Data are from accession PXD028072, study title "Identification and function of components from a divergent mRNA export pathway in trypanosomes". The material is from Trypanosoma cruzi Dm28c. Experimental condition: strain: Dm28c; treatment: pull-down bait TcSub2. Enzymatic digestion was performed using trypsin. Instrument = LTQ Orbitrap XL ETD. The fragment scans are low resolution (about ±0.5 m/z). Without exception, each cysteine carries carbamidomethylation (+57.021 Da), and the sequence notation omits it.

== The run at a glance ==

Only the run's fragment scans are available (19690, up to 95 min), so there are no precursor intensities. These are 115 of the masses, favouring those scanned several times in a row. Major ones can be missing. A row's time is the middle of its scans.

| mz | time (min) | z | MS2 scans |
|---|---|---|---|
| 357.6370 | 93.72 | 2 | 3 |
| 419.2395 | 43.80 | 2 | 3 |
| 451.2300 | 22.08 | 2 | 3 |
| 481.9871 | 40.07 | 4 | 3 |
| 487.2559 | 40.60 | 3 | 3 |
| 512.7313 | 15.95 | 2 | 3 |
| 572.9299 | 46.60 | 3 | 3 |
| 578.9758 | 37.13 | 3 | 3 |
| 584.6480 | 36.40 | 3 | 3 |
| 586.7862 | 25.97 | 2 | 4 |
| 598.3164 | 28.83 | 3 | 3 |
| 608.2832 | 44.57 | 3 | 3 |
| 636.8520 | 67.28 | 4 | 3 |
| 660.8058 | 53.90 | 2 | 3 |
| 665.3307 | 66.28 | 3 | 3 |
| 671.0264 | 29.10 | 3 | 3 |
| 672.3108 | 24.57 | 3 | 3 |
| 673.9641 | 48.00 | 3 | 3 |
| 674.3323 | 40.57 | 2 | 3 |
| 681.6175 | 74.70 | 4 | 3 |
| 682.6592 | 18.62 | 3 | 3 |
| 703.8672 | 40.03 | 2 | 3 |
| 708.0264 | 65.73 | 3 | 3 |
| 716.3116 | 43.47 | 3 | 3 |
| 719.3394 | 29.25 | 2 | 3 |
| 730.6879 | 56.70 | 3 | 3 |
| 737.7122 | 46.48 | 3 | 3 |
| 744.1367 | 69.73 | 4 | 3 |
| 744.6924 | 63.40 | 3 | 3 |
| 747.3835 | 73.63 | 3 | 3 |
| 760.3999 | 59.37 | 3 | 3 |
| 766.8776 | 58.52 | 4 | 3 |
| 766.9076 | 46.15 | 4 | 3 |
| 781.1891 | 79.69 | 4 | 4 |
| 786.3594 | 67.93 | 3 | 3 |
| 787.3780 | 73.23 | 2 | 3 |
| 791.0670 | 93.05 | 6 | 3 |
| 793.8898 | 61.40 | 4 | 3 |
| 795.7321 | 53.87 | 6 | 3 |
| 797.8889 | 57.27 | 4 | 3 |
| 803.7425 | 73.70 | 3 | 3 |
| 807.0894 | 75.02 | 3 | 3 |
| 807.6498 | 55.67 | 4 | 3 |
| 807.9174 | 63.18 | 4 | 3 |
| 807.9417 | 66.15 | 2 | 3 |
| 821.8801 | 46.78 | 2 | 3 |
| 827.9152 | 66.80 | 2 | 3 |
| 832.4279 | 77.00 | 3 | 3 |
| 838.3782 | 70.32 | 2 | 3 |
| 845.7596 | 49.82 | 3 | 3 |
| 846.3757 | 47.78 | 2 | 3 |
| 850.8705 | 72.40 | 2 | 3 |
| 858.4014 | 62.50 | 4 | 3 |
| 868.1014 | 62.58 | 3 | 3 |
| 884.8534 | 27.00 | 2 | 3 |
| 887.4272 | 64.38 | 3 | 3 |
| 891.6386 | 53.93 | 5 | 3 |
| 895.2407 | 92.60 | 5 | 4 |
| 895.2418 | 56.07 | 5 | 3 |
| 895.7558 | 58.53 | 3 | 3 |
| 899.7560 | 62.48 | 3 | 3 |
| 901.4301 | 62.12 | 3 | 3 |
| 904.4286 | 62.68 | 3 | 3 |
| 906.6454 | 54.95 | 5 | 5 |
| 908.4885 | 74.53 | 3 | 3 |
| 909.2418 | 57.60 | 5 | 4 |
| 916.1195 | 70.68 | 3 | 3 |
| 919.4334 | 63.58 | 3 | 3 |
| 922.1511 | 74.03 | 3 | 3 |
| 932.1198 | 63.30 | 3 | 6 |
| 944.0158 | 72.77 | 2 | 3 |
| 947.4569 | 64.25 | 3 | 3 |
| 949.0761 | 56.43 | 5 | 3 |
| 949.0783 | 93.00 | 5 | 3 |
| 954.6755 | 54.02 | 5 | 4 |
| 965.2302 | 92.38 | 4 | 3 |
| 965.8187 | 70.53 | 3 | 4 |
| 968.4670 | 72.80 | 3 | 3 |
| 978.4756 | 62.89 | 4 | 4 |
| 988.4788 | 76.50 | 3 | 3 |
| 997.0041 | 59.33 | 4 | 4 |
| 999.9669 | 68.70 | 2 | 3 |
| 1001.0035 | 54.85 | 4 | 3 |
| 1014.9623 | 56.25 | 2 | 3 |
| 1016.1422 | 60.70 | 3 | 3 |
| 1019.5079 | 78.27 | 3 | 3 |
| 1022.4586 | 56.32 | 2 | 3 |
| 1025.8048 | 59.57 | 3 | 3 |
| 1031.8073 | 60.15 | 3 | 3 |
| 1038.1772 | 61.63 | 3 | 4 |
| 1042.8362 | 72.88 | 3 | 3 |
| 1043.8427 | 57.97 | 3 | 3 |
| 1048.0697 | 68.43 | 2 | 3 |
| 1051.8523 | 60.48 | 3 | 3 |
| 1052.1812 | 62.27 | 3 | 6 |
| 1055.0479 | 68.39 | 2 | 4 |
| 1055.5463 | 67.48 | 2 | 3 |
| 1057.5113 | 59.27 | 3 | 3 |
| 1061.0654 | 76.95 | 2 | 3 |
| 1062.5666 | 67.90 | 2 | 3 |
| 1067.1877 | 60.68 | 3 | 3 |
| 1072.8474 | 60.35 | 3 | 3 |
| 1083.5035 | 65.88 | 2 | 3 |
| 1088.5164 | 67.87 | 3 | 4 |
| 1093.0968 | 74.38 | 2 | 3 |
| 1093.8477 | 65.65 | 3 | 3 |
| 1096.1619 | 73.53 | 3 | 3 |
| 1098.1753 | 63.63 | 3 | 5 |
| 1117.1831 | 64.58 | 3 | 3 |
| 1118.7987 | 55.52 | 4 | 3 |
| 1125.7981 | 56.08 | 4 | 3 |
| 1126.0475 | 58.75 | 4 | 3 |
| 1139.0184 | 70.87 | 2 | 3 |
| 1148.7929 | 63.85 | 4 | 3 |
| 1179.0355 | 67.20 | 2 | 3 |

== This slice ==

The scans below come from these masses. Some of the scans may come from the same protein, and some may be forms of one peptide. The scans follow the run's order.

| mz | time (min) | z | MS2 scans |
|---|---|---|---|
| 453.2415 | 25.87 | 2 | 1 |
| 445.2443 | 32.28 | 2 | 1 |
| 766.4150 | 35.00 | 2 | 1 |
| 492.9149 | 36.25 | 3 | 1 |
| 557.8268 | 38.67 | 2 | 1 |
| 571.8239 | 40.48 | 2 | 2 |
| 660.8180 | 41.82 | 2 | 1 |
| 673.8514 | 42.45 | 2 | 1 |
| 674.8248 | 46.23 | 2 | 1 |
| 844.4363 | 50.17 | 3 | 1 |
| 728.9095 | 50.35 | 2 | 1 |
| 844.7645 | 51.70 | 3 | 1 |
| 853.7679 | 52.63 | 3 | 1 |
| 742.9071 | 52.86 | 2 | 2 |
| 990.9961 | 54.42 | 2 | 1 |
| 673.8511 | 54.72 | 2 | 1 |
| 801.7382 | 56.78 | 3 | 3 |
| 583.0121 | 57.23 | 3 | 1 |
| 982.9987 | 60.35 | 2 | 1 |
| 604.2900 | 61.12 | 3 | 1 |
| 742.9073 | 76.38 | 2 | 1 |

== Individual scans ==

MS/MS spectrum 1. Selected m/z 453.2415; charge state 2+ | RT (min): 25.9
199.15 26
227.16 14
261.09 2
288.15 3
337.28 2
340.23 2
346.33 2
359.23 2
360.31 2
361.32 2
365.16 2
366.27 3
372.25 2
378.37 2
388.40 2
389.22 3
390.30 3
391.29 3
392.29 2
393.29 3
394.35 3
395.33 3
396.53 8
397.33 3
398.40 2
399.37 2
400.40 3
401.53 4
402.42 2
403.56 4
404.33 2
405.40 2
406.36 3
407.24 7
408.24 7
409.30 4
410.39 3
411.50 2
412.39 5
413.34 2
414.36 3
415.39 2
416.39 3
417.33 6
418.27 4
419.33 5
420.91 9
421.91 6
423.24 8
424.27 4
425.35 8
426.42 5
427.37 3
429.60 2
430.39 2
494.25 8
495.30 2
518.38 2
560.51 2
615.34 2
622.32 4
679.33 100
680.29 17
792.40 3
Top candidate: LIGQAM[+15.9949]EK
Confidence: 99%
From: Chaperonin HSP60, mitochondrial (HSP60, Q95046)
Assignments: 423.24 [y3+]; 494.25 [y4+]; 622.32 [y5+]; 679.33 [y6+]; 792.40 [y7+]; 227.16 [b2+]; 412.39 [b4+]; 394.35 [b4-H2O+]; 199.15 [a2+]; 495.30 [y4+ isotope]; 680.29 [y6+ isotope]

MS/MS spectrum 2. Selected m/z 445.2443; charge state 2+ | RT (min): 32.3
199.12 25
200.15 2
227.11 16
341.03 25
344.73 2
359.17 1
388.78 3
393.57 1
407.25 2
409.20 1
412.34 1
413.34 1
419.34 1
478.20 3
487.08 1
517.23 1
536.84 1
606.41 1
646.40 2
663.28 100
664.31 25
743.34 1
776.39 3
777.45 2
Against scan 1, this peptide measures about 15.99 Da lighter. The peaks in common include scan 1's b2+. Moved by the same mass: scan 1's y4+ to 478.20, y6+ to 663.28, y7+ to 776.39.
Top candidate: LIGQAMEK
Confidence: 99%
From: Chaperonin HSP60, mitochondrial (HSP60, Q95046)
Assignments: 478.20 [y4+]; 663.28 [y6+]; 776.39 [y7+]; 388.78 [y7++]; 227.11 [b2+]; 743.34 [b7+]; 199.12 [a2+]; 664.31 [y6+ isotope]

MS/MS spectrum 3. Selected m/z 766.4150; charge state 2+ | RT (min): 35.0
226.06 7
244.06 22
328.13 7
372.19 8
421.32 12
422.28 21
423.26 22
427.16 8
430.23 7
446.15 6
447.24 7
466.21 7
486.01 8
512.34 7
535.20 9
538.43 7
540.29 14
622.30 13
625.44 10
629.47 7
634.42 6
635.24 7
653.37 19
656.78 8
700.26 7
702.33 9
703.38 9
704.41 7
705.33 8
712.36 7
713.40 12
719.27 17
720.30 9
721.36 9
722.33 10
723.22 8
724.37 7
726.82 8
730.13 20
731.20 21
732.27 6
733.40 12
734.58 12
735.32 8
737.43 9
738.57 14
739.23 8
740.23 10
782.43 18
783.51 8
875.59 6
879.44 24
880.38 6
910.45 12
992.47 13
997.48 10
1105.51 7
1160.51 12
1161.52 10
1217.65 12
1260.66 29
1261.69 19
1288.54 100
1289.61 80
Top candidate: GRNVIIEQSYGAPK
Confidence: 99%
From: Chaperonin HSP60, mitochondrial (HSP60, Q95046)
Assignments: 244.06 [y2+]; 372.19 [y4+]; 535.20 [y5+]; 622.30 [y6+]; 879.44 [y8+]; 992.47 [y9+]; 1105.51 [y10+]; 328.13 [b3+]; 427.16 [b4+]; 540.29 [b5+]; 653.37 [b6+]; 782.43 [b7+]; 910.45 [b8+]; 997.48 [b9+]; 1160.51 [b10+]; 1217.65 [b11+]; 1288.54 [b12+]; 226.06 [y2-H2O+]; 733.40 [y7-NH3+]; 635.24 [b6-H2O+]; 512.34 [a5+]; 625.44 [a6+]; 1260.66 [a12+]; 783.51 [b7+ isotope]; 880.38 [y8+ isotope]; 1161.52 [b10+ isotope]; 1289.61 [b12+ isotope]

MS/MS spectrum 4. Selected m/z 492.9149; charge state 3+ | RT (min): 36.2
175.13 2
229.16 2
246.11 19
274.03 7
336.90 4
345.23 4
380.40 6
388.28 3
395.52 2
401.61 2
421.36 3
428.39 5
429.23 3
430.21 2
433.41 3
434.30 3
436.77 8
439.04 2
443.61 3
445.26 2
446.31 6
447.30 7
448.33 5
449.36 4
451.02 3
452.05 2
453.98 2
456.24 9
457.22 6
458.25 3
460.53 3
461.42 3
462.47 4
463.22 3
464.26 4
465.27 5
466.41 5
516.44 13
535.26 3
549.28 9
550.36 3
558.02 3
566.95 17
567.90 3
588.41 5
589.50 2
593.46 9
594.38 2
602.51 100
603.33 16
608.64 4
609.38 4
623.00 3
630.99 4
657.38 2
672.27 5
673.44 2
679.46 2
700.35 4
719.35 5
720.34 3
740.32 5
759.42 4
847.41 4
Top candidate: CIATGTNPIDMKR
Confidence: 99%
From: Chaperonin HSP60, mitochondrial (HSP60, Q95046)
Assignments: 175.13 [y1+]; 434.30 [y3+]; 549.28 [y4+]; 759.42 [y6+]; 516.44 [y9++]; 566.95 [y10++]; 602.51 [y11++]; 274.03 [b2+]; 345.23 [b3+]; 446.31 [b4+]; 593.46 [y11-H2O++]; 246.11 [a2+]; 550.36 [y4+ isotope]

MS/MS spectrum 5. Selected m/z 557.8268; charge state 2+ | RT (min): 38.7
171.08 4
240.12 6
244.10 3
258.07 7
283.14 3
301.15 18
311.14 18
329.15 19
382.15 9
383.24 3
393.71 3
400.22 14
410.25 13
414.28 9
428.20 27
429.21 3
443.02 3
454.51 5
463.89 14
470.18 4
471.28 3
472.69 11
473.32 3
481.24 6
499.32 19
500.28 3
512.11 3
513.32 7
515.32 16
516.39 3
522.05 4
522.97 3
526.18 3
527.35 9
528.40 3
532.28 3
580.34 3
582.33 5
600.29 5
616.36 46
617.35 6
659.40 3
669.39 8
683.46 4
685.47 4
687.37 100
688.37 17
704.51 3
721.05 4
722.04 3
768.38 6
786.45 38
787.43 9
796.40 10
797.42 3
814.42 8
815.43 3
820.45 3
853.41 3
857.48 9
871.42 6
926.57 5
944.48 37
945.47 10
Top candidate: AVSAVATTLGPK
Confidence: 99%
From: Chaperonin HSP60, mitochondrial (HSP60, Q95046)
Assignments: 244.10 [y2+]; 301.15 [y3+]; 414.28 [y4+]; 515.32 [y5+]; 616.36 [y6+]; 687.37 [y7+]; 786.45 [y8+]; 393.71 [y8++]; 857.48 [y9+]; 944.48 [y10+]; 472.69 [y10++]; 171.08 [b2+]; 258.07 [b3+]; 329.15 [b4+]; 428.20 [b5+]; 499.32 [b6+]; 600.29 [b7+]; 814.42 [b9+]; 871.42 [b10+]; 283.14 [y3-H2O+]; 669.39 [y7-H2O+]; 768.38 [y8-H2O+]; 926.57 [y10-H2O+]; 463.89 [y10-H2O++]; 240.12 [b3-H2O+]; 311.14 [b4-H2O+]; 410.25 [b5-H2O+]; 481.24 [b6-H2O+]; 582.33 [b7-H2O+]; 796.40 [b9-H2O+]; 853.41 [b10-H2O+]; 400.22 [a5+]; 500.28 [b6+ isotope]; 516.39 [y5+ isotope]; 617.35 [y6+ isotope]; 688.37 [y7+ isotope]; 787.43 [y8+ isotope]; 797.42 [b9-H2O+ isotope]; 815.43 [b9+ isotope]; 945.47 [y10+ isotope]

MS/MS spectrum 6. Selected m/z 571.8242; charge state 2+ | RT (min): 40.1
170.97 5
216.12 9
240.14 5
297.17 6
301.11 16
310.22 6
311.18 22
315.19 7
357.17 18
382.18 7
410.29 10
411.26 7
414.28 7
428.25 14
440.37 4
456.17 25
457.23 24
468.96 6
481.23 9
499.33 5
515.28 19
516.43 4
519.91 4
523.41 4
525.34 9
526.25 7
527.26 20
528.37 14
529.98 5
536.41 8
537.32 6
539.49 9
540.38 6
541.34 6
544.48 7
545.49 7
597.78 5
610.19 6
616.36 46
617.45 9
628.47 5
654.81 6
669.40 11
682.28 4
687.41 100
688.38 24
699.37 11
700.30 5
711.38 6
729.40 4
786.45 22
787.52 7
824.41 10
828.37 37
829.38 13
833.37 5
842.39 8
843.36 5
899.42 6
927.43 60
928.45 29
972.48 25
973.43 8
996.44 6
Relative to scan 5, this peptide measures about 27.99 Da heavier. Recurring here: scan 5's b2+, y3+, y4+, y5+, y6+, y7+ and y8+. Shifted by that mass: scan 5's b4+ to 357.17, b5+ to 456.17, b6+ to 527.26, b9+ to 842.39, b10+ to 899.42.
Top candidate: AVS[+27.9949]AVATTLGPK
Confidence: 80%
From: Chaperonin HSP60, mitochondrial (HSP60, Q95046), if the peptide is right
Assignments: 301.11 [y3+]; 414.28 [y4+]; 515.28 [y5+]; 616.36 [y6+]; 687.41 [y7+]; 786.45 [y8+]; 972.48 [y10+]; 536.41 [y11++]; 170.97 [b2+]; 357.17 [b4+]; 456.17 [b5+]; 527.26 [b6+]; 729.40 [b8+]; 842.39 [b9+]; 899.42 [b10+]; 996.44 [b11+]; 669.40 [y7-H2O+]; 711.38 [b8-H2O+]; 824.41 [b9-H2O+]; 428.25 [a5+]; 516.43 [y5+ isotope]; 617.45 [y6+ isotope]; 688.38 [y7+ isotope]; 787.52 [y8+ isotope]; 843.36 [b9+ isotope]; 973.43 [y10+ isotope]

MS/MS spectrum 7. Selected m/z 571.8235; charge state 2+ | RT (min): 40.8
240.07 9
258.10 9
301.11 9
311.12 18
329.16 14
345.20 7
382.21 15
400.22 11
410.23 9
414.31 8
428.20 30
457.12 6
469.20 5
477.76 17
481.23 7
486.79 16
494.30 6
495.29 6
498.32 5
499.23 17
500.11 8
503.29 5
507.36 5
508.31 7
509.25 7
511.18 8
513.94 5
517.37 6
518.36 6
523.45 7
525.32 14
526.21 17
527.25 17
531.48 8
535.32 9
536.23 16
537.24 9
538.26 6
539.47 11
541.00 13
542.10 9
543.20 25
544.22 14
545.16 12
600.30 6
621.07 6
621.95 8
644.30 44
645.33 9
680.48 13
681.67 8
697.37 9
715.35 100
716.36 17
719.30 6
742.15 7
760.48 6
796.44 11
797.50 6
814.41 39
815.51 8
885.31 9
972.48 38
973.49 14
Against scan 5, this peptide measures about 27.99 Da heavier. Recurring here: scan 5's b3+, b4+, b5+, b6+, b7+, y3+ and y4+. Moved by the same mass: that scan's y5+ to 543.20, y6+ to 644.30, y7+ to 715.35, y8+ to 814.41, y9+ to 885.31.
Top candidate: AVSAVATT[+27.9949]LGPK
Confidence: 90%
From: Chaperonin HSP60, mitochondrial (HSP60, Q95046)
Assignments: 301.11 [y3+]; 414.31 [y4+]; 543.20 [y5+]; 644.30 [y6+]; 715.35 [y7+]; 814.41 [y8+]; 885.31 [y9+]; 972.48 [y10+]; 486.79 [y10++]; 536.23 [y11++]; 258.10 [b3+]; 329.16 [b4+]; 428.20 [b5+]; 499.23 [b6+]; 600.30 [b7+]; 526.21 [y5-NH3+]; 697.37 [y7-H2O+]; 796.44 [y8-H2O+]; 240.07 [b3-H2O+]; 311.12 [b4-H2O+]; 410.23 [b5-H2O+]; 481.23 [b6-H2O+]; 400.22 [a5+]; 645.33 [y6+ isotope]; 716.36 [y7+ isotope]; 797.50 [y8-H2O+ isotope]; 815.51 [y8+ isotope]; 973.49 [y10+ isotope]

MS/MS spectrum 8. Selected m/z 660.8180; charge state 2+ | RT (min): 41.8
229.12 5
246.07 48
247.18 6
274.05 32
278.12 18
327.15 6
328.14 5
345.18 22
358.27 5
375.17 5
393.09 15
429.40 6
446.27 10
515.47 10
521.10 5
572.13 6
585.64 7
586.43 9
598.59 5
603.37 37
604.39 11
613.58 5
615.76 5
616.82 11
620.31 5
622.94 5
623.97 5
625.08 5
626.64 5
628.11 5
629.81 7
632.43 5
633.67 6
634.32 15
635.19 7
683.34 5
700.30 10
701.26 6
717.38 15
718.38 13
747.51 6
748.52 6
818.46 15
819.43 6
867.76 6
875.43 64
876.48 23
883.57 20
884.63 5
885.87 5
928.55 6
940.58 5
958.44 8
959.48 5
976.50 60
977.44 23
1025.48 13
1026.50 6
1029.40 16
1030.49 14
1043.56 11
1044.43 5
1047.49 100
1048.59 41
Relative to scan 4, this peptide measures about 156.10 Da lighter. Recurring here: scan 4's b2+, b3+ and b4+. Shifted by that mass: scan 4's y3+ to 278.12 (y2+ here), y4+ to 393.09 (y3+ here), y6+ to 603.37 (y5+ here).
Top candidate: CIATGTNPIDMK
Confidence: 99%
From: Chaperonin HSP60, mitochondrial (HSP60, Q95046)
Assignments: 278.12 [y2+]; 393.09 [y3+]; 603.37 [y5+]; 717.38 [y6+]; 818.46 [y7+]; 875.43 [y8+]; 976.50 [y9+]; 1047.49 [y10+]; 274.05 [b2+]; 345.18 [b3+]; 446.27 [b4+]; 718.38 [b7+]; 928.55 [b9+]; 1043.56 [b10+]; 375.17 [y3-H2O+]; 958.44 [y9-H2O+]; 515.47 [y10-H2O++]; 327.15 [b3-H2O+]; 700.30 [b7-H2O+]; 1025.48 [b10-H2O+]; 246.07 [a2+]; 819.43 [y7+ isotope]; 876.48 [y8+ isotope]; 977.44 [y9+ isotope]; 1044.43 [b10+ isotope]; 1048.59 [y10+ isotope]

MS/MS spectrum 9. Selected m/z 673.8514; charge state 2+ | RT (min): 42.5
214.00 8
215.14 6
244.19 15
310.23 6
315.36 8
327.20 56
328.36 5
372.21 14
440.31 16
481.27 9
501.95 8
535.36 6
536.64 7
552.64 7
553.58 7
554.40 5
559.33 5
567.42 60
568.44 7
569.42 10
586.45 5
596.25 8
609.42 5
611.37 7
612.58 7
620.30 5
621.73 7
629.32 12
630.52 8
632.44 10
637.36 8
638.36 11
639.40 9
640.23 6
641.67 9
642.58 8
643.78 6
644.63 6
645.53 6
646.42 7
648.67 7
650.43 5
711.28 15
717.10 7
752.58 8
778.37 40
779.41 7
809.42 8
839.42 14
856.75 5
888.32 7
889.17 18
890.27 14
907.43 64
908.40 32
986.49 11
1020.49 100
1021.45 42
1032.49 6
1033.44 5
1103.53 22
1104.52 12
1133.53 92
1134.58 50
Against scan 3, the neutral mass is about 185.13 Da lighter. Shared peaks include that scan's y2+, y4+ and y5+. Moved by the same mass: that scan's b11+ to 1032.49 (b9+ here), b12+ to 1103.53 (b10+ here).
Top candidate: NVIIEQS[+27.9949]YGAPK
Confidence: 90%
From: Chaperonin HSP60, mitochondrial (HSP60, Q95046)
Assignments: 244.19 [y2+]; 315.36 [y3+]; 372.21 [y4+]; 535.36 [y5+]; 650.43 [y6+]; 778.37 [y7+]; 907.43 [y8+]; 1020.49 [y9+]; 1133.53 [y10+]; 567.42 [y10++]; 214.00 [b2+]; 327.20 [b3+]; 440.31 [b4+]; 569.42 [b5+]; 1032.49 [b9+]; 1103.53 [b10+]; 310.23 [b3-NH3+]; 779.41 [y7+ isotope]; 908.40 [y8+ isotope]; 1021.45 [y9+ isotope]; 1104.52 [b10+ isotope]; 1134.58 [y10+ isotope]

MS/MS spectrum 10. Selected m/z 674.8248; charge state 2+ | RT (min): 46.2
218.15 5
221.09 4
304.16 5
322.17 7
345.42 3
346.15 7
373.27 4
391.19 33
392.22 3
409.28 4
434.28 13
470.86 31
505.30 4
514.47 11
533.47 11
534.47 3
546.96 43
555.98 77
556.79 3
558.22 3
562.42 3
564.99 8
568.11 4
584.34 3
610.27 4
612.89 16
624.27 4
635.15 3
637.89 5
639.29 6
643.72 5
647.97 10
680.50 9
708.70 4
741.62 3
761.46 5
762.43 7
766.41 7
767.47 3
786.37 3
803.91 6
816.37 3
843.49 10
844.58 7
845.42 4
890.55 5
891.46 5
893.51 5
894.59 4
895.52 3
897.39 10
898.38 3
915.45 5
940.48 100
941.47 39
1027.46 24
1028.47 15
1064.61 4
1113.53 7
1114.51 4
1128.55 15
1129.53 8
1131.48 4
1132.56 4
Top candidate: GYTSPYFVTDAK
Confidence: 99%
From: a variant or close relative of Chaperonin HSP60, mitochondrial (HSP60, Q95046)
Assignments: 218.15 [y2+]; 434.28 [y4+]; 533.47 [y5+]; 680.50 [y6+]; 843.49 [y7+]; 940.48 [y8+]; 470.86 [y8++]; 1027.46 [y9+]; 514.47 [y9++]; 1128.55 [y10+]; 564.99 [y10++]; 221.09 [b2+]; 322.17 [b3+]; 409.28 [b4+]; 816.37 [b7+]; 915.45 [b8+]; 1131.48 [b10+]; 555.98 [y10-H2O++]; 304.16 [b3-H2O+]; 391.19 [b4-H2O+]; 897.39 [b8-H2O+]; 1113.53 [b10-H2O+]; 534.47 [y5+ isotope]; 844.58 [y7+ isotope]; 898.38 [b8-H2O+ isotope]; 941.47 [y8+ isotope]; 1028.47 [y9+ isotope]; 1114.51 [b10-H2O+ isotope]; 1129.53 [y10+ isotope]

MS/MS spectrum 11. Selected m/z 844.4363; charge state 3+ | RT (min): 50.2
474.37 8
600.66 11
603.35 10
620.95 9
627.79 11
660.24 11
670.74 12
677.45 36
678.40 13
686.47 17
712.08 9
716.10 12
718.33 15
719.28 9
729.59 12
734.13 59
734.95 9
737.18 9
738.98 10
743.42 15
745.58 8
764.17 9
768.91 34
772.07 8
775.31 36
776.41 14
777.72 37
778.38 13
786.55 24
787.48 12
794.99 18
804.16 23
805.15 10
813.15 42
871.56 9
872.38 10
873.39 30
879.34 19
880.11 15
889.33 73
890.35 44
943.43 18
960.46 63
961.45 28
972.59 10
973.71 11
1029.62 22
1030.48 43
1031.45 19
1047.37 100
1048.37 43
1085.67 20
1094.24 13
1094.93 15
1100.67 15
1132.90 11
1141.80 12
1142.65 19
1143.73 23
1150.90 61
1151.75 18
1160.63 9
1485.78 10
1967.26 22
Top candidate: KVTSTENIVQVATISANGDEELGR
Confidence: 99%
From: Chaperonin HSP60, mitochondrial (HSP60, Q95046)
Assignments: 603.35 [y5+]; 718.33 [y6+]; 775.31 [y7+]; 889.33 [y8+]; 960.46 [y9+]; 1047.37 [y10+]; 1160.63 [y11+]; 716.10 [y14++]; 943.43 [y18++]; 873.39 [b8+]; 972.59 [b9+]; 1100.67 [b10+]; 686.47 [b13++]; 786.55 [b15++]; 879.34 [b17++]; 1029.62 [b20++]; 1094.24 [b21++]; 1150.90 [b22++]; 872.38 [y8-NH3+]; 1143.73 [y22-H2O++]; 677.45 [b13-H2O++]; 734.13 [b14-H2O++]; 813.15 [b16-H2O++]; 719.28 [y6+ isotope]; 776.41 [y7+ isotope]; 890.35 [y8+ isotope]; 961.45 [y9+ isotope]; 1048.37 [y10+ isotope]

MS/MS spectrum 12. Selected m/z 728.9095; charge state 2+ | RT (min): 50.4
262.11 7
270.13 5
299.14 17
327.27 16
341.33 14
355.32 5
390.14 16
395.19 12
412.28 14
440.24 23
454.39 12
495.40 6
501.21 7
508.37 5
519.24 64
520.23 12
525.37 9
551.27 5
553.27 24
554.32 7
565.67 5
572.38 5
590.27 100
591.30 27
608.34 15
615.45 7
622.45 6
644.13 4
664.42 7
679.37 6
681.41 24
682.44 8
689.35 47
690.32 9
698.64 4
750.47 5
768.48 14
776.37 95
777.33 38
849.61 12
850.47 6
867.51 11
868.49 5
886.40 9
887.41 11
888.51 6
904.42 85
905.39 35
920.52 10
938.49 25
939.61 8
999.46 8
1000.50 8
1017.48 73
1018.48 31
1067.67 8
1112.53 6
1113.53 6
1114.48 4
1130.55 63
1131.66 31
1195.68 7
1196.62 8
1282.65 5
Top candidate: AVGVILQSVAEQSR
Confidence: 99%
From: Chaperonin HSP60, mitochondrial (HSP60, Q95046)
Assignments: 262.11 [y2+]; 390.14 [y3+]; 519.24 [y4+]; 590.27 [y5+]; 689.35 [y6+]; 776.37 [y7+]; 904.42 [y8+]; 1017.48 [y9+]; 1130.55 [y10+]; 615.45 [y11++]; 327.27 [b4+]; 440.24 [b5+]; 553.27 [b6+]; 681.41 [b7+]; 768.48 [b8+]; 867.51 [b9+]; 938.49 [b10+]; 1067.67 [b11+]; 1195.68 [b12+]; 1282.65 [b13+]; 501.21 [y4-H2O+]; 572.38 [y5-H2O+]; 886.40 [y8-H2O+]; 887.41 [y8-NH3+]; 999.46 [y9-H2O+]; 1112.53 [y10-H2O+]; 1113.53 [y10-NH3+]; 664.42 [b7-NH3+]; 750.47 [b8-H2O+]; 920.52 [b10-H2O+]; 299.14 [a4+]; 412.28 [a5+]; 525.37 [a6+]; 520.23 [y4+ isotope]; 554.32 [b6+ isotope]; 591.30 [y5+ isotope]; 682.44 [b7+ isotope]; 690.32 [y6+ isotope]; 777.33 [y7+ isotope]; 868.49 [b9+ isotope]; 888.51 [y8-NH3+ isotope]; 905.39 [y8+ isotope]; 939.61 [b10+ isotope]; 1018.48 [y9+ isotope]; 1114.48 [y10-NH3+ isotope]; 1131.66 [y10+ isotope]

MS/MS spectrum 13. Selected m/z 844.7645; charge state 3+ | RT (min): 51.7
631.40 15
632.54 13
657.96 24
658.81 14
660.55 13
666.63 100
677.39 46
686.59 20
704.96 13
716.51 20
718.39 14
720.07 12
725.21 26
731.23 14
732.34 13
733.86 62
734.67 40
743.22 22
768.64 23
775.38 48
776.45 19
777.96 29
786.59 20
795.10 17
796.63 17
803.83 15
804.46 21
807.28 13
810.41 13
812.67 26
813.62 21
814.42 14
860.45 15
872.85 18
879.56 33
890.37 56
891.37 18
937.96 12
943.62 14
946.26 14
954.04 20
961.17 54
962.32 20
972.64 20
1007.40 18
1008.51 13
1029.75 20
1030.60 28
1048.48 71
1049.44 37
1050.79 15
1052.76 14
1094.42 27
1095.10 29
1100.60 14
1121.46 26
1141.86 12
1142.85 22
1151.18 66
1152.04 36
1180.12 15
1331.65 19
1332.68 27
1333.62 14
Compared with scan 11, the neutral mass is about 0.98 Da heavier. The peaks in common include scan 11's b9+, b10+, b13++, b15++, b17++, b22++, y6+ and y7+.
Top candidate: KVTSTENIVQVATISAN[+0.9840]GDEELGR
Confidence: 99%
From: Chaperonin HSP60, mitochondrial (HSP60, Q95046)
Assignments: 718.39 [y6+]; 775.38 [y7+]; 890.37 [y8+]; 961.17 [y9+]; 1048.48 [y10+]; 972.64 [b9+]; 1100.60 [b10+]; 686.59 [b13++]; 786.59 [b15++]; 879.56 [b17++]; 1151.18 [b22++]; 677.39 [b13-H2O++]; 743.22 [b14++ or b7-NH3+]; 776.45 [y7+ isotope]; 891.37 [y8+ isotope]; 962.32 [y9+ isotope]; 1049.44 [y10+ isotope]

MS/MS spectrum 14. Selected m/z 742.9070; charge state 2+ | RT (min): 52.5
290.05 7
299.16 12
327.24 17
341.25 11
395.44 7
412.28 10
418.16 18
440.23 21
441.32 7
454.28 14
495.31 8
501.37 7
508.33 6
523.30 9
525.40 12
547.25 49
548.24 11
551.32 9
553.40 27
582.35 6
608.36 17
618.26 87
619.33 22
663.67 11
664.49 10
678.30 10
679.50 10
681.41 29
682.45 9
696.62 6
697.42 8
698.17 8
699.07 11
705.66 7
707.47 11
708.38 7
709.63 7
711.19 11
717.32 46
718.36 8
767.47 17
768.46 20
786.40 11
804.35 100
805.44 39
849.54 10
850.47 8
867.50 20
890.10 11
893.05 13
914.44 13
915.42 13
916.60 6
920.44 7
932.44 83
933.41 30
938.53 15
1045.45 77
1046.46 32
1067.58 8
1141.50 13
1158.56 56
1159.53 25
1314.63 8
Relative to scan 12, this peptide measures about 28.00 Da heavier. The peaks in common include that scan's b4+, b5+, b6+, b7+, b8+, b9+, b10+ and b11+. Shifted by that mass: scan 12's y2+ to 290.05, y3+ to 418.16, y4+ to 547.25, y5+ to 618.26, y6+ to 717.32.
Top candidate: AVGVILQSVAEQS[+27.9949]R
Confidence: 85%
From: Chaperonin HSP60, mitochondrial (HSP60, Q95046)
Assignments: 290.05 [y2+]; 418.16 [y3+]; 547.25 [y4+]; 618.26 [y5+]; 717.32 [y6+]; 804.35 [y7+]; 932.44 [y8+]; 1045.45 [y9+]; 523.30 [y9++]; 1158.56 [y10+]; 1314.63 [y12+]; 707.47 [y13++]; 327.24 [b4+]; 440.23 [b5+]; 553.40 [b6+]; 681.41 [b7+]; 768.46 [b8+]; 867.50 [b9+]; 938.53 [b10+]; 1067.58 [b11+]; 914.44 [y8-H2O+]; 849.54 [b9-H2O+]; 920.44 [b10-H2O+]; 299.16 [a4+]; 412.28 [a5+]; 525.40 [a6+]; 441.32 [b5+ isotope]; 548.24 [y4+ isotope]; 619.33 [y5+ isotope]; 682.45 [b7+ isotope]; 718.36 [y6+ isotope]; 805.44 [y7+ isotope]; 933.41 [y8+ isotope]; 1046.46 [y9+ isotope]; 1159.53 [y10+ isotope]

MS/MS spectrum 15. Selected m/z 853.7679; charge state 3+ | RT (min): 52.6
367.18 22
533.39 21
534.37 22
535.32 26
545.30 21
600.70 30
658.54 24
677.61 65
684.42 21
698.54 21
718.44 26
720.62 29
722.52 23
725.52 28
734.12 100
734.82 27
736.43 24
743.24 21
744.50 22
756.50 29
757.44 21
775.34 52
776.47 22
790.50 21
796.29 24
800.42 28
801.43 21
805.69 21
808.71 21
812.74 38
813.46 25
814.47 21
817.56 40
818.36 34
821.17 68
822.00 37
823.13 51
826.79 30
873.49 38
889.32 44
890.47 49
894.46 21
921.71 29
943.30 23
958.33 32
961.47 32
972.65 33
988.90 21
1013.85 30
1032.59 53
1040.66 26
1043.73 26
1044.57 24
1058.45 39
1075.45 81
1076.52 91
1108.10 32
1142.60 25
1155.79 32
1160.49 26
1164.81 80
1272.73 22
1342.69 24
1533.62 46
Top candidate: KVTSTENIVQVATIS[+27.9949]ANGDEELGR
Confidence: 40%
From: Chaperonin HSP60, mitochondrial (HSP60, Q95046), if the peptide is right
Assignments: 718.44 [y6+]; 775.34 [y7+]; 889.32 [y8+]; 1075.45 [y10+]; 873.49 [b8+]; 972.65 [b9+]; 800.42 [b15++]; 921.71 [b18++]; 1043.73 [b20++]; 1108.10 [b21++]; 1164.81 [b22++]; 1058.45 [y10-NH3+]; 677.61 [b13-H2O++]; 734.12 [b14-H2O++]; 1155.79 [b22-H2O++]; 776.47 [y7+ isotope]

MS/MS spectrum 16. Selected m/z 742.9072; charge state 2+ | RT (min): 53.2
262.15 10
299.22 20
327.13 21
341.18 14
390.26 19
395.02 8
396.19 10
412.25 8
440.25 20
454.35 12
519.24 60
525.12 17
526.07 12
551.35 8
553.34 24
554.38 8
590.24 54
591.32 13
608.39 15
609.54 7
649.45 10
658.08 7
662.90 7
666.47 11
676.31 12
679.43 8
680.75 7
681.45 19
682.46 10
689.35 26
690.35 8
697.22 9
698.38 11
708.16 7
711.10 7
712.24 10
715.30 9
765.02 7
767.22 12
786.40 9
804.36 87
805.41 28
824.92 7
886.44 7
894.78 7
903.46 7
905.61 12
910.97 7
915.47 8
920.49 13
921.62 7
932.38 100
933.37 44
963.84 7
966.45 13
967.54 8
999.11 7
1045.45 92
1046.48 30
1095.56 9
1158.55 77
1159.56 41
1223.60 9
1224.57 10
The same precursor as scan 14. A modification may sit on another residue here, which would move the fragments between the two sites. Shared peaks include that scan's b4+, b5+, b6+, b7+, y7+, y8+, y9+ and y10+.
Top candidate: AVGVILQS[+27.9949]VAEQSR
Confidence: 90%
From: Chaperonin HSP60, mitochondrial (HSP60, Q95046)
Assignments: 262.15 [y2+]; 390.26 [y3+]; 519.24 [y4+]; 590.24 [y5+]; 689.35 [y6+]; 804.36 [y7+]; 932.38 [y8+]; 1045.45 [y9+]; 1158.55 [y10+]; 658.08 [y12++]; 327.13 [b4+]; 440.25 [b5+]; 553.34 [b6+]; 681.45 [b7+]; 966.45 [b10+]; 1095.56 [b11+]; 1223.60 [b12+]; 299.22 [a4+]; 412.25 [a5+]; 554.38 [b6+ isotope]; 591.32 [y5+ isotope]; 682.46 [b7+ isotope]; 690.35 [y6+ isotope]; 805.41 [y7+ isotope]; 933.37 [y8+ isotope]; 967.54 [b10+ isotope]; 1046.48 [y9+ isotope]; 1159.56 [y10+ isotope]

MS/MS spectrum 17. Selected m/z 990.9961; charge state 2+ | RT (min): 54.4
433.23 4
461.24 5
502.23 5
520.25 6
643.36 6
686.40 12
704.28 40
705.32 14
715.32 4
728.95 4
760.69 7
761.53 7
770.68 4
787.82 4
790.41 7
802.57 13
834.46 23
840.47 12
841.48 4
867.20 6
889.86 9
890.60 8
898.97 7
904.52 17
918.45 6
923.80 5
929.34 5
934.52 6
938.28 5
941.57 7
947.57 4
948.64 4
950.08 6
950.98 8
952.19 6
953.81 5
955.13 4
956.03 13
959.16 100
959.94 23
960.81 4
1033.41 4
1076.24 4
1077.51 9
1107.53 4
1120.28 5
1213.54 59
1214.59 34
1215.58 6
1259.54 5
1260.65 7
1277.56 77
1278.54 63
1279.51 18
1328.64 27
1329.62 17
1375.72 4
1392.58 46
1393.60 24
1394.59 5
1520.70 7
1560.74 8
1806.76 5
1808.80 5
Top candidate: AIEFKDPFENM[+15.9949]GAQLVR
Confidence: 99%
From: Chaperonin HSP60, mitochondrial (HSP60, Q95046)
Assignments: 643.36 [y6+]; 790.41 [y7+]; 904.52 [y8+]; 1033.41 [y9+]; 1277.56 [y11+]; 1392.58 [y12+]; 1520.70 [y13+]; 834.46 [y14++]; 898.97 [y15++]; 461.24 [b4+]; 704.28 [b6+]; 1077.51 [b9+]; 1806.76 [b16+]; 1259.54 [y11-H2O+]; 1260.65 [y11-NH3+]; 889.86 [y15-H2O++]; 686.40 [b6-H2O+]; 433.23 [a4+]; 705.32 [b6+ isotope]; 1278.54 [y11+ isotope]; 1393.60 [y12+ isotope]

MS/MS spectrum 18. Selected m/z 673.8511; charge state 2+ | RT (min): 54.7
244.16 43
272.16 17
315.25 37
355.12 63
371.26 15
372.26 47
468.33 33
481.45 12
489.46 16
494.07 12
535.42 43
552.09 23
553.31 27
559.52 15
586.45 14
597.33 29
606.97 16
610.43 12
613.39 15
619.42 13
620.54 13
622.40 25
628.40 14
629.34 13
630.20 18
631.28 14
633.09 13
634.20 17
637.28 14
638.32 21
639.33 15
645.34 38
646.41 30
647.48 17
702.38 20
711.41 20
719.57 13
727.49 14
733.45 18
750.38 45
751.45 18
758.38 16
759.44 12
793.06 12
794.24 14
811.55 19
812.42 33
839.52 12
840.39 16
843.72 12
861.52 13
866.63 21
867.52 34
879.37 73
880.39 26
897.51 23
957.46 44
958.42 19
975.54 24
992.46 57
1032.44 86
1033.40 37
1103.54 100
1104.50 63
The same precursor as scan 9, but 12 min later. A modification may sit on another residue here, which would move the fragments between the two sites. Recurring here: scan 9's b9+, b10+, y2+, y3+, y4+ and y5+.
Top candidate: [+27.9949]-NVIIEQSYGAPK
Confidence: 90%
From: Chaperonin HSP60, mitochondrial (HSP60, Q95046)
Assignments: 244.16 [y2+]; 315.25 [y3+]; 372.26 [y4+]; 535.42 [y5+]; 622.40 [y6+]; 750.38 [y7+]; 879.37 [y8+]; 992.46 [y9+]; 553.31 [y10++]; 355.12 [b3+]; 468.33 [b4+]; 597.33 [b5+]; 812.42 [b7+]; 975.54 [b8+]; 1032.44 [b9+]; 1103.54 [b10+]; 957.46 [b8-H2O+]; 751.45 [y7+ isotope]; 880.39 [y8+ isotope]; 1033.40 [b9+ isotope]; 1104.50 [b10+ isotope]

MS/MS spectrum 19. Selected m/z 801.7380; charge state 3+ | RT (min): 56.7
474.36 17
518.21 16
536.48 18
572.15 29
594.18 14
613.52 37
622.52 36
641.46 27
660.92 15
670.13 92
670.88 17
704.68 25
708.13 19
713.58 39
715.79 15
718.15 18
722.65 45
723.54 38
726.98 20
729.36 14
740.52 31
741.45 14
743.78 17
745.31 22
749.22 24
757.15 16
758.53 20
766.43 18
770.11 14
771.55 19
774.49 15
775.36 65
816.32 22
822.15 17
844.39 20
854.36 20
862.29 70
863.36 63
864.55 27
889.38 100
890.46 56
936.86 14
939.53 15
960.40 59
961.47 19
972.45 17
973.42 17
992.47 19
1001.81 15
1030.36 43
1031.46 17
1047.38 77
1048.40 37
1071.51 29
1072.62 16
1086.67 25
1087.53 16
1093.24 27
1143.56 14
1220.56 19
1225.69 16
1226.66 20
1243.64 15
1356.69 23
Relative to scan 11, the neutral mass is about 128.09 Da lighter. Recurring here: scan 11's y7+, y8+, y9+ and y10+. Shifted by that mass, divided by the ion's charge: scan 11's b8+ to 745.31 (b7+ here), b9+ to 844.39 (b8+ here), b10+ to 972.45 (b9+ here), b13++ to 622.52 (b12++ here), b15++ to 722.65 (b14++ here).
Top candidate: VTSTENIVQVATISANGDEELGR
Confidence: 99%
From: Chaperonin HSP60, mitochondrial (HSP60, Q95046)
Assignments: 474.36 [y4+]; 775.36 [y7+]; 889.38 [y8+]; 960.40 [y9+]; 1047.38 [y10+]; 518.21 [b5+]; 745.31 [b7+]; 844.39 [b8+]; 972.45 [b9+]; 1071.51 [b10+]; 1243.64 [b12+]; 622.52 [b12++]; 1356.69 [b13+]; 722.65 [b14++]; 1086.67 [b21++]; 613.52 [b12-H2O++]; 713.58 [b14-H2O++]; 1030.36 [b20++ or y10-NH3+]; 890.46 [y8+ isotope]; 961.47 [y9+ isotope]; 1048.40 [y10+ isotope]; 1072.62 [b10+ isotope]

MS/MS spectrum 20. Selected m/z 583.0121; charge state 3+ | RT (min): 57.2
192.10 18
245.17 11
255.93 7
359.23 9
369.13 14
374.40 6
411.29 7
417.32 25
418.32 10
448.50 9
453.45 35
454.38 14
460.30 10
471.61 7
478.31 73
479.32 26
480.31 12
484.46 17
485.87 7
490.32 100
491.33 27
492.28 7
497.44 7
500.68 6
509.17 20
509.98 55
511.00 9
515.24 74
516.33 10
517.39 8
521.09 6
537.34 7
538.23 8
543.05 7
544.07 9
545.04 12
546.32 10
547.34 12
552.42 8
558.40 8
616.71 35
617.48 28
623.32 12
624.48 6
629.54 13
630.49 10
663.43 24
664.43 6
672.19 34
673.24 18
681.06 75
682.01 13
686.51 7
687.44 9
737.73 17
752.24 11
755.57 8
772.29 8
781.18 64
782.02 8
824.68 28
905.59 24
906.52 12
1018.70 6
Top candidate: VSSIQTILPALNHVVR
Confidence: 99%
From: a variant or close relative of Chaperonin HSP60, mitochondrial (HSP60, Q95046)
Assignments: 905.59 [y8+]; 453.45 [y8++]; 1018.70 [y9+]; 509.98 [y9++]; 616.71 [y11++]; 681.06 [y12++]; 781.18 [y14++]; 521.09 [y14+++]; 824.68 [y15++]; 515.24 [b5+]; 672.19 [y12-H2O++]; 516.33 [b5+ isotope]; 906.52 [y8+ isotope]

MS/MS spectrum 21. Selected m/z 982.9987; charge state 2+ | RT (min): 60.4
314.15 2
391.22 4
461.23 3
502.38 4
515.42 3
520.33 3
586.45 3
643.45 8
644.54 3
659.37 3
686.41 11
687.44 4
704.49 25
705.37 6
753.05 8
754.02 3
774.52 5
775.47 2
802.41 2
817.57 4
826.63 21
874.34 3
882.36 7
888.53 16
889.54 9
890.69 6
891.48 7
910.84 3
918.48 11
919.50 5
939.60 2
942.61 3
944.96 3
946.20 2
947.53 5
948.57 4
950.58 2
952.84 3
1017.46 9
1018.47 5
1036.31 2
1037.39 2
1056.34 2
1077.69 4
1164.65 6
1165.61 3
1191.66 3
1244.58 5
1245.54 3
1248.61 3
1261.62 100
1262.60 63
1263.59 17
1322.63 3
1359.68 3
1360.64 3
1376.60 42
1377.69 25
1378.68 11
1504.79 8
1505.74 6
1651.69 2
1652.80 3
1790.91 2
Against scan 17, this peptide measures about 15.99 Da lighter. The peaks in common include that scan's b4+, b6+, b9+ and y6+. Shifted by that mass: that scan's b16+ to 1790.91, y7+ to 774.52, y8+ to 888.53, y9+ to 1017.46, y11+ to 1261.62.
Top candidate: AIEFKDPFENMGAQLVR
Confidence: 99%
From: Chaperonin HSP60, mitochondrial (HSP60, Q95046)
Assignments: 515.42 [y4+]; 586.45 [y5+]; 643.45 [y6+]; 774.52 [y7+]; 888.53 [y8+]; 1017.46 [y9+]; 1164.65 [y10+]; 1261.62 [y11+]; 1376.60 [y12+]; 1504.79 [y13+]; 753.05 [y13++]; 826.63 [y14++]; 947.53 [y16++]; 314.15 [b3+]; 461.23 [b4+]; 704.49 [b6+]; 948.57 [b8+]; 1077.69 [b9+]; 1191.66 [b10+]; 1322.63 [b11+]; 1790.91 [b16+]; 1244.58 [y11-NH3+]; 1359.68 [y12-NH3+]; 686.41 [b6-H2O+]; 644.54 [y6+ isotope]; 705.37 [b6+ isotope]; 775.47 [y7+ isotope]; 889.54 [y8+ isotope]; 1018.47 [y9+ isotope]; 1165.61 [y10+ isotope]; 1245.54 [y11-NH3+ isotope]; 1262.60 [y11+ isotope]; 1360.64 [y12-NH3+ isotope]; 1377.69 [y12+ isotope]; 1505.74 [y13+ isotope]

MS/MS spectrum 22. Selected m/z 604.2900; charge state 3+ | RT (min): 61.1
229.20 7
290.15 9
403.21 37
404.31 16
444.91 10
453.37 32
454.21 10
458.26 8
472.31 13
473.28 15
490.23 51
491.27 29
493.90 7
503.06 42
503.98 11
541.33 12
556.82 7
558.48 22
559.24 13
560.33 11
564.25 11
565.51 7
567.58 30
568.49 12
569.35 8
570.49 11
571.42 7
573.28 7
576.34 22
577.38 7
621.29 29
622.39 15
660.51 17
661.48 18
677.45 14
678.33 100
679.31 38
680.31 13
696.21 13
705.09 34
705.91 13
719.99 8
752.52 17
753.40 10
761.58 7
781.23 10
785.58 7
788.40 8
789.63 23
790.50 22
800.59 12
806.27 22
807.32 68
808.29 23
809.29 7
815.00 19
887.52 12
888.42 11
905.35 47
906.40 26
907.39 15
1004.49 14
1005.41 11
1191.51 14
Top candidate: TMTTELEVVEGMSIDR
Confidence: 99%
From: Chaperonin HSP60, mitochondrial (HSP60, Q95046)
Assignments: 290.15 [y2+]; 403.21 [y3+]; 490.23 [y4+]; 621.29 [y5+]; 678.33 [y6+]; 807.32 [y7+]; 564.25 [b5+]; 806.27 [b7+]; 905.35 [b8+]; 453.37 [b8++]; 1004.49 [b9+]; 661.48 [b12++]; 705.09 [b13++]; 761.58 [b14++]; 788.40 [b7-H2O+]; 493.90 [b9-H2O++]; 752.52 [b14-H2O++]; 503.06 [b9++ or y9++]; 567.58 [b10++ or y10++]; 622.39 [y5+ isotope]; 679.31 [y6+ isotope]; 808.29 [y7+ isotope]

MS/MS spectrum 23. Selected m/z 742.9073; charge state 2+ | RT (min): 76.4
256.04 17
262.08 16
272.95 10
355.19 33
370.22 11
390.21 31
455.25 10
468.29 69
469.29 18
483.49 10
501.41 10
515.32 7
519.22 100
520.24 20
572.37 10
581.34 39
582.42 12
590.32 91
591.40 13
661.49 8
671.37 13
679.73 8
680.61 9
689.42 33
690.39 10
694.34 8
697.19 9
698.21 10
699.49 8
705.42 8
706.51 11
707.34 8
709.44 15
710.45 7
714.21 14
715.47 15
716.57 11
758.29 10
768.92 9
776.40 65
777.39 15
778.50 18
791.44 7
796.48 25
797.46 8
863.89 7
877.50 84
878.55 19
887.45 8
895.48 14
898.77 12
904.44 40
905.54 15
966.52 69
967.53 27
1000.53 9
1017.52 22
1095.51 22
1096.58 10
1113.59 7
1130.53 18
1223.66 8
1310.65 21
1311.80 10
The same precursor as scan 16, but 23 min later. A modification may sit on another residue here, which would move the fragments between the two sites. Recurring here: scan 16's b10+, b11+, b12+, y2+, y3+, y4+, y5+ and y6+.
Top candidate: [+27.9949]-AVGVILQSVAEQSR
Confidence: 90%
From: Chaperonin HSP60, mitochondrial (HSP60, Q95046)
Assignments: 262.08 [y2+]; 390.21 [y3+]; 519.22 [y4+]; 590.32 [y5+]; 689.42 [y6+]; 776.40 [y7+]; 904.44 [y8+]; 1017.52 [y9+]; 1130.53 [y10+]; 256.04 [b3+]; 355.19 [b4+]; 468.29 [b5+]; 581.34 [b6+]; 709.44 [b7+]; 796.48 [b8+]; 895.48 [b9+]; 966.52 [b10+]; 1095.51 [b11+]; 1223.66 [b12+]; 1310.65 [b13+]; 572.37 [y5-H2O+]; 671.37 [y6-H2O+]; 887.45 [y8-NH3+]; 1000.53 [y9-NH3+]; 1113.59 [y10-NH3+]; 778.50 [b8-H2O+]; 877.50 [b9-H2O+]; 469.29 [b5+ isotope]; 520.24 [y4+ isotope]; 582.42 [b6+ isotope]; 591.40 [y5+ isotope]; 690.39 [y6+ isotope]; 710.45 [b7+ isotope]; 777.39 [y7+ isotope]; 797.46 [b8+ isotope]; 878.55 [b9-H2O+ isotope]; 905.54 [y8+ isotope]; 967.53 [b10+ isotope]; 1096.58 [b11+ isotope]; 1311.80 [b13+ isotope]

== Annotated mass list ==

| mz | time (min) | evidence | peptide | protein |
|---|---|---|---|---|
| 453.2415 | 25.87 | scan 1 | LIGQAM[+15.9949]EK | HSP60 |
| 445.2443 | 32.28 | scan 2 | LIGQAMEK | HSP60 |
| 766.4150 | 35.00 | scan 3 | GRNVIIEQSYGAPK | HSP60 |
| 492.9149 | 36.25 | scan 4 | CIATGTNPIDMKR | HSP60 |
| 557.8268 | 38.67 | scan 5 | AVSAVATTLGPK | HSP60 |
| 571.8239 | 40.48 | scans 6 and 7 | AVSAVATT[+27.9949]LGPK | HSP60 |
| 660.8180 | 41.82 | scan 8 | CIATGTNPIDMK | HSP60 |
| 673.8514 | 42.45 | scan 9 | NVIIEQS[+27.9949]YGAPK | HSP60 |
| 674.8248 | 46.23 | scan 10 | GYTSPYFVTDAK | a variant or close relative of HSP60 |
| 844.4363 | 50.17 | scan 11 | KVTSTENIVQVATISANGDEELGR | HSP60 |
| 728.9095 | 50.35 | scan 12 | AVGVILQSVAEQSR | HSP60 |
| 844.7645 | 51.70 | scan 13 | KVTSTENIVQVATISAN[+0.9840]GDEELGR | HSP60 |
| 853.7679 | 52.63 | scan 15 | KVTSTENIVQVATIS[+27.9949]ANGDEELGR (only a guess) | HSP60, if the peptide is right |
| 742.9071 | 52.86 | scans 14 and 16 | AVGVILQS[+27.9949]VAEQSR | HSP60 |
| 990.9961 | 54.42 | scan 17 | AIEFKDPFENM[+15.9949]GAQLVR | HSP60 |
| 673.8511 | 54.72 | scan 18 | [+27.9949]-NVIIEQSYGAPK | HSP60 |
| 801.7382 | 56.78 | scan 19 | VTSTENIVQVATISANGDEELGR | HSP60 |
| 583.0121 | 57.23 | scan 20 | VSSIQTILPALNHVVR | a variant or close relative of HSP60 |
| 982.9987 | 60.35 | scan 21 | AIEFKDPFENMGAQLVR | HSP60 |
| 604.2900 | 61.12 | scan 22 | TMTTELEVVEGMSIDR | HSP60 |
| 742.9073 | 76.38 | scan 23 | [+27.9949]-AVGVILQSVAEQSR | HSP60 |

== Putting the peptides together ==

- Scans 1, 2, 3, 4, 5, 7, 8, 9, 10, 11, 12, 13, 14, 16, 17, 18, 19, 20, 21, 22 and 23: 13 peptides of Chaperonin HSP60, mitochondrial (HSP60, Q95046) or of its close relatives. Scans 6 and 15 may belong here too.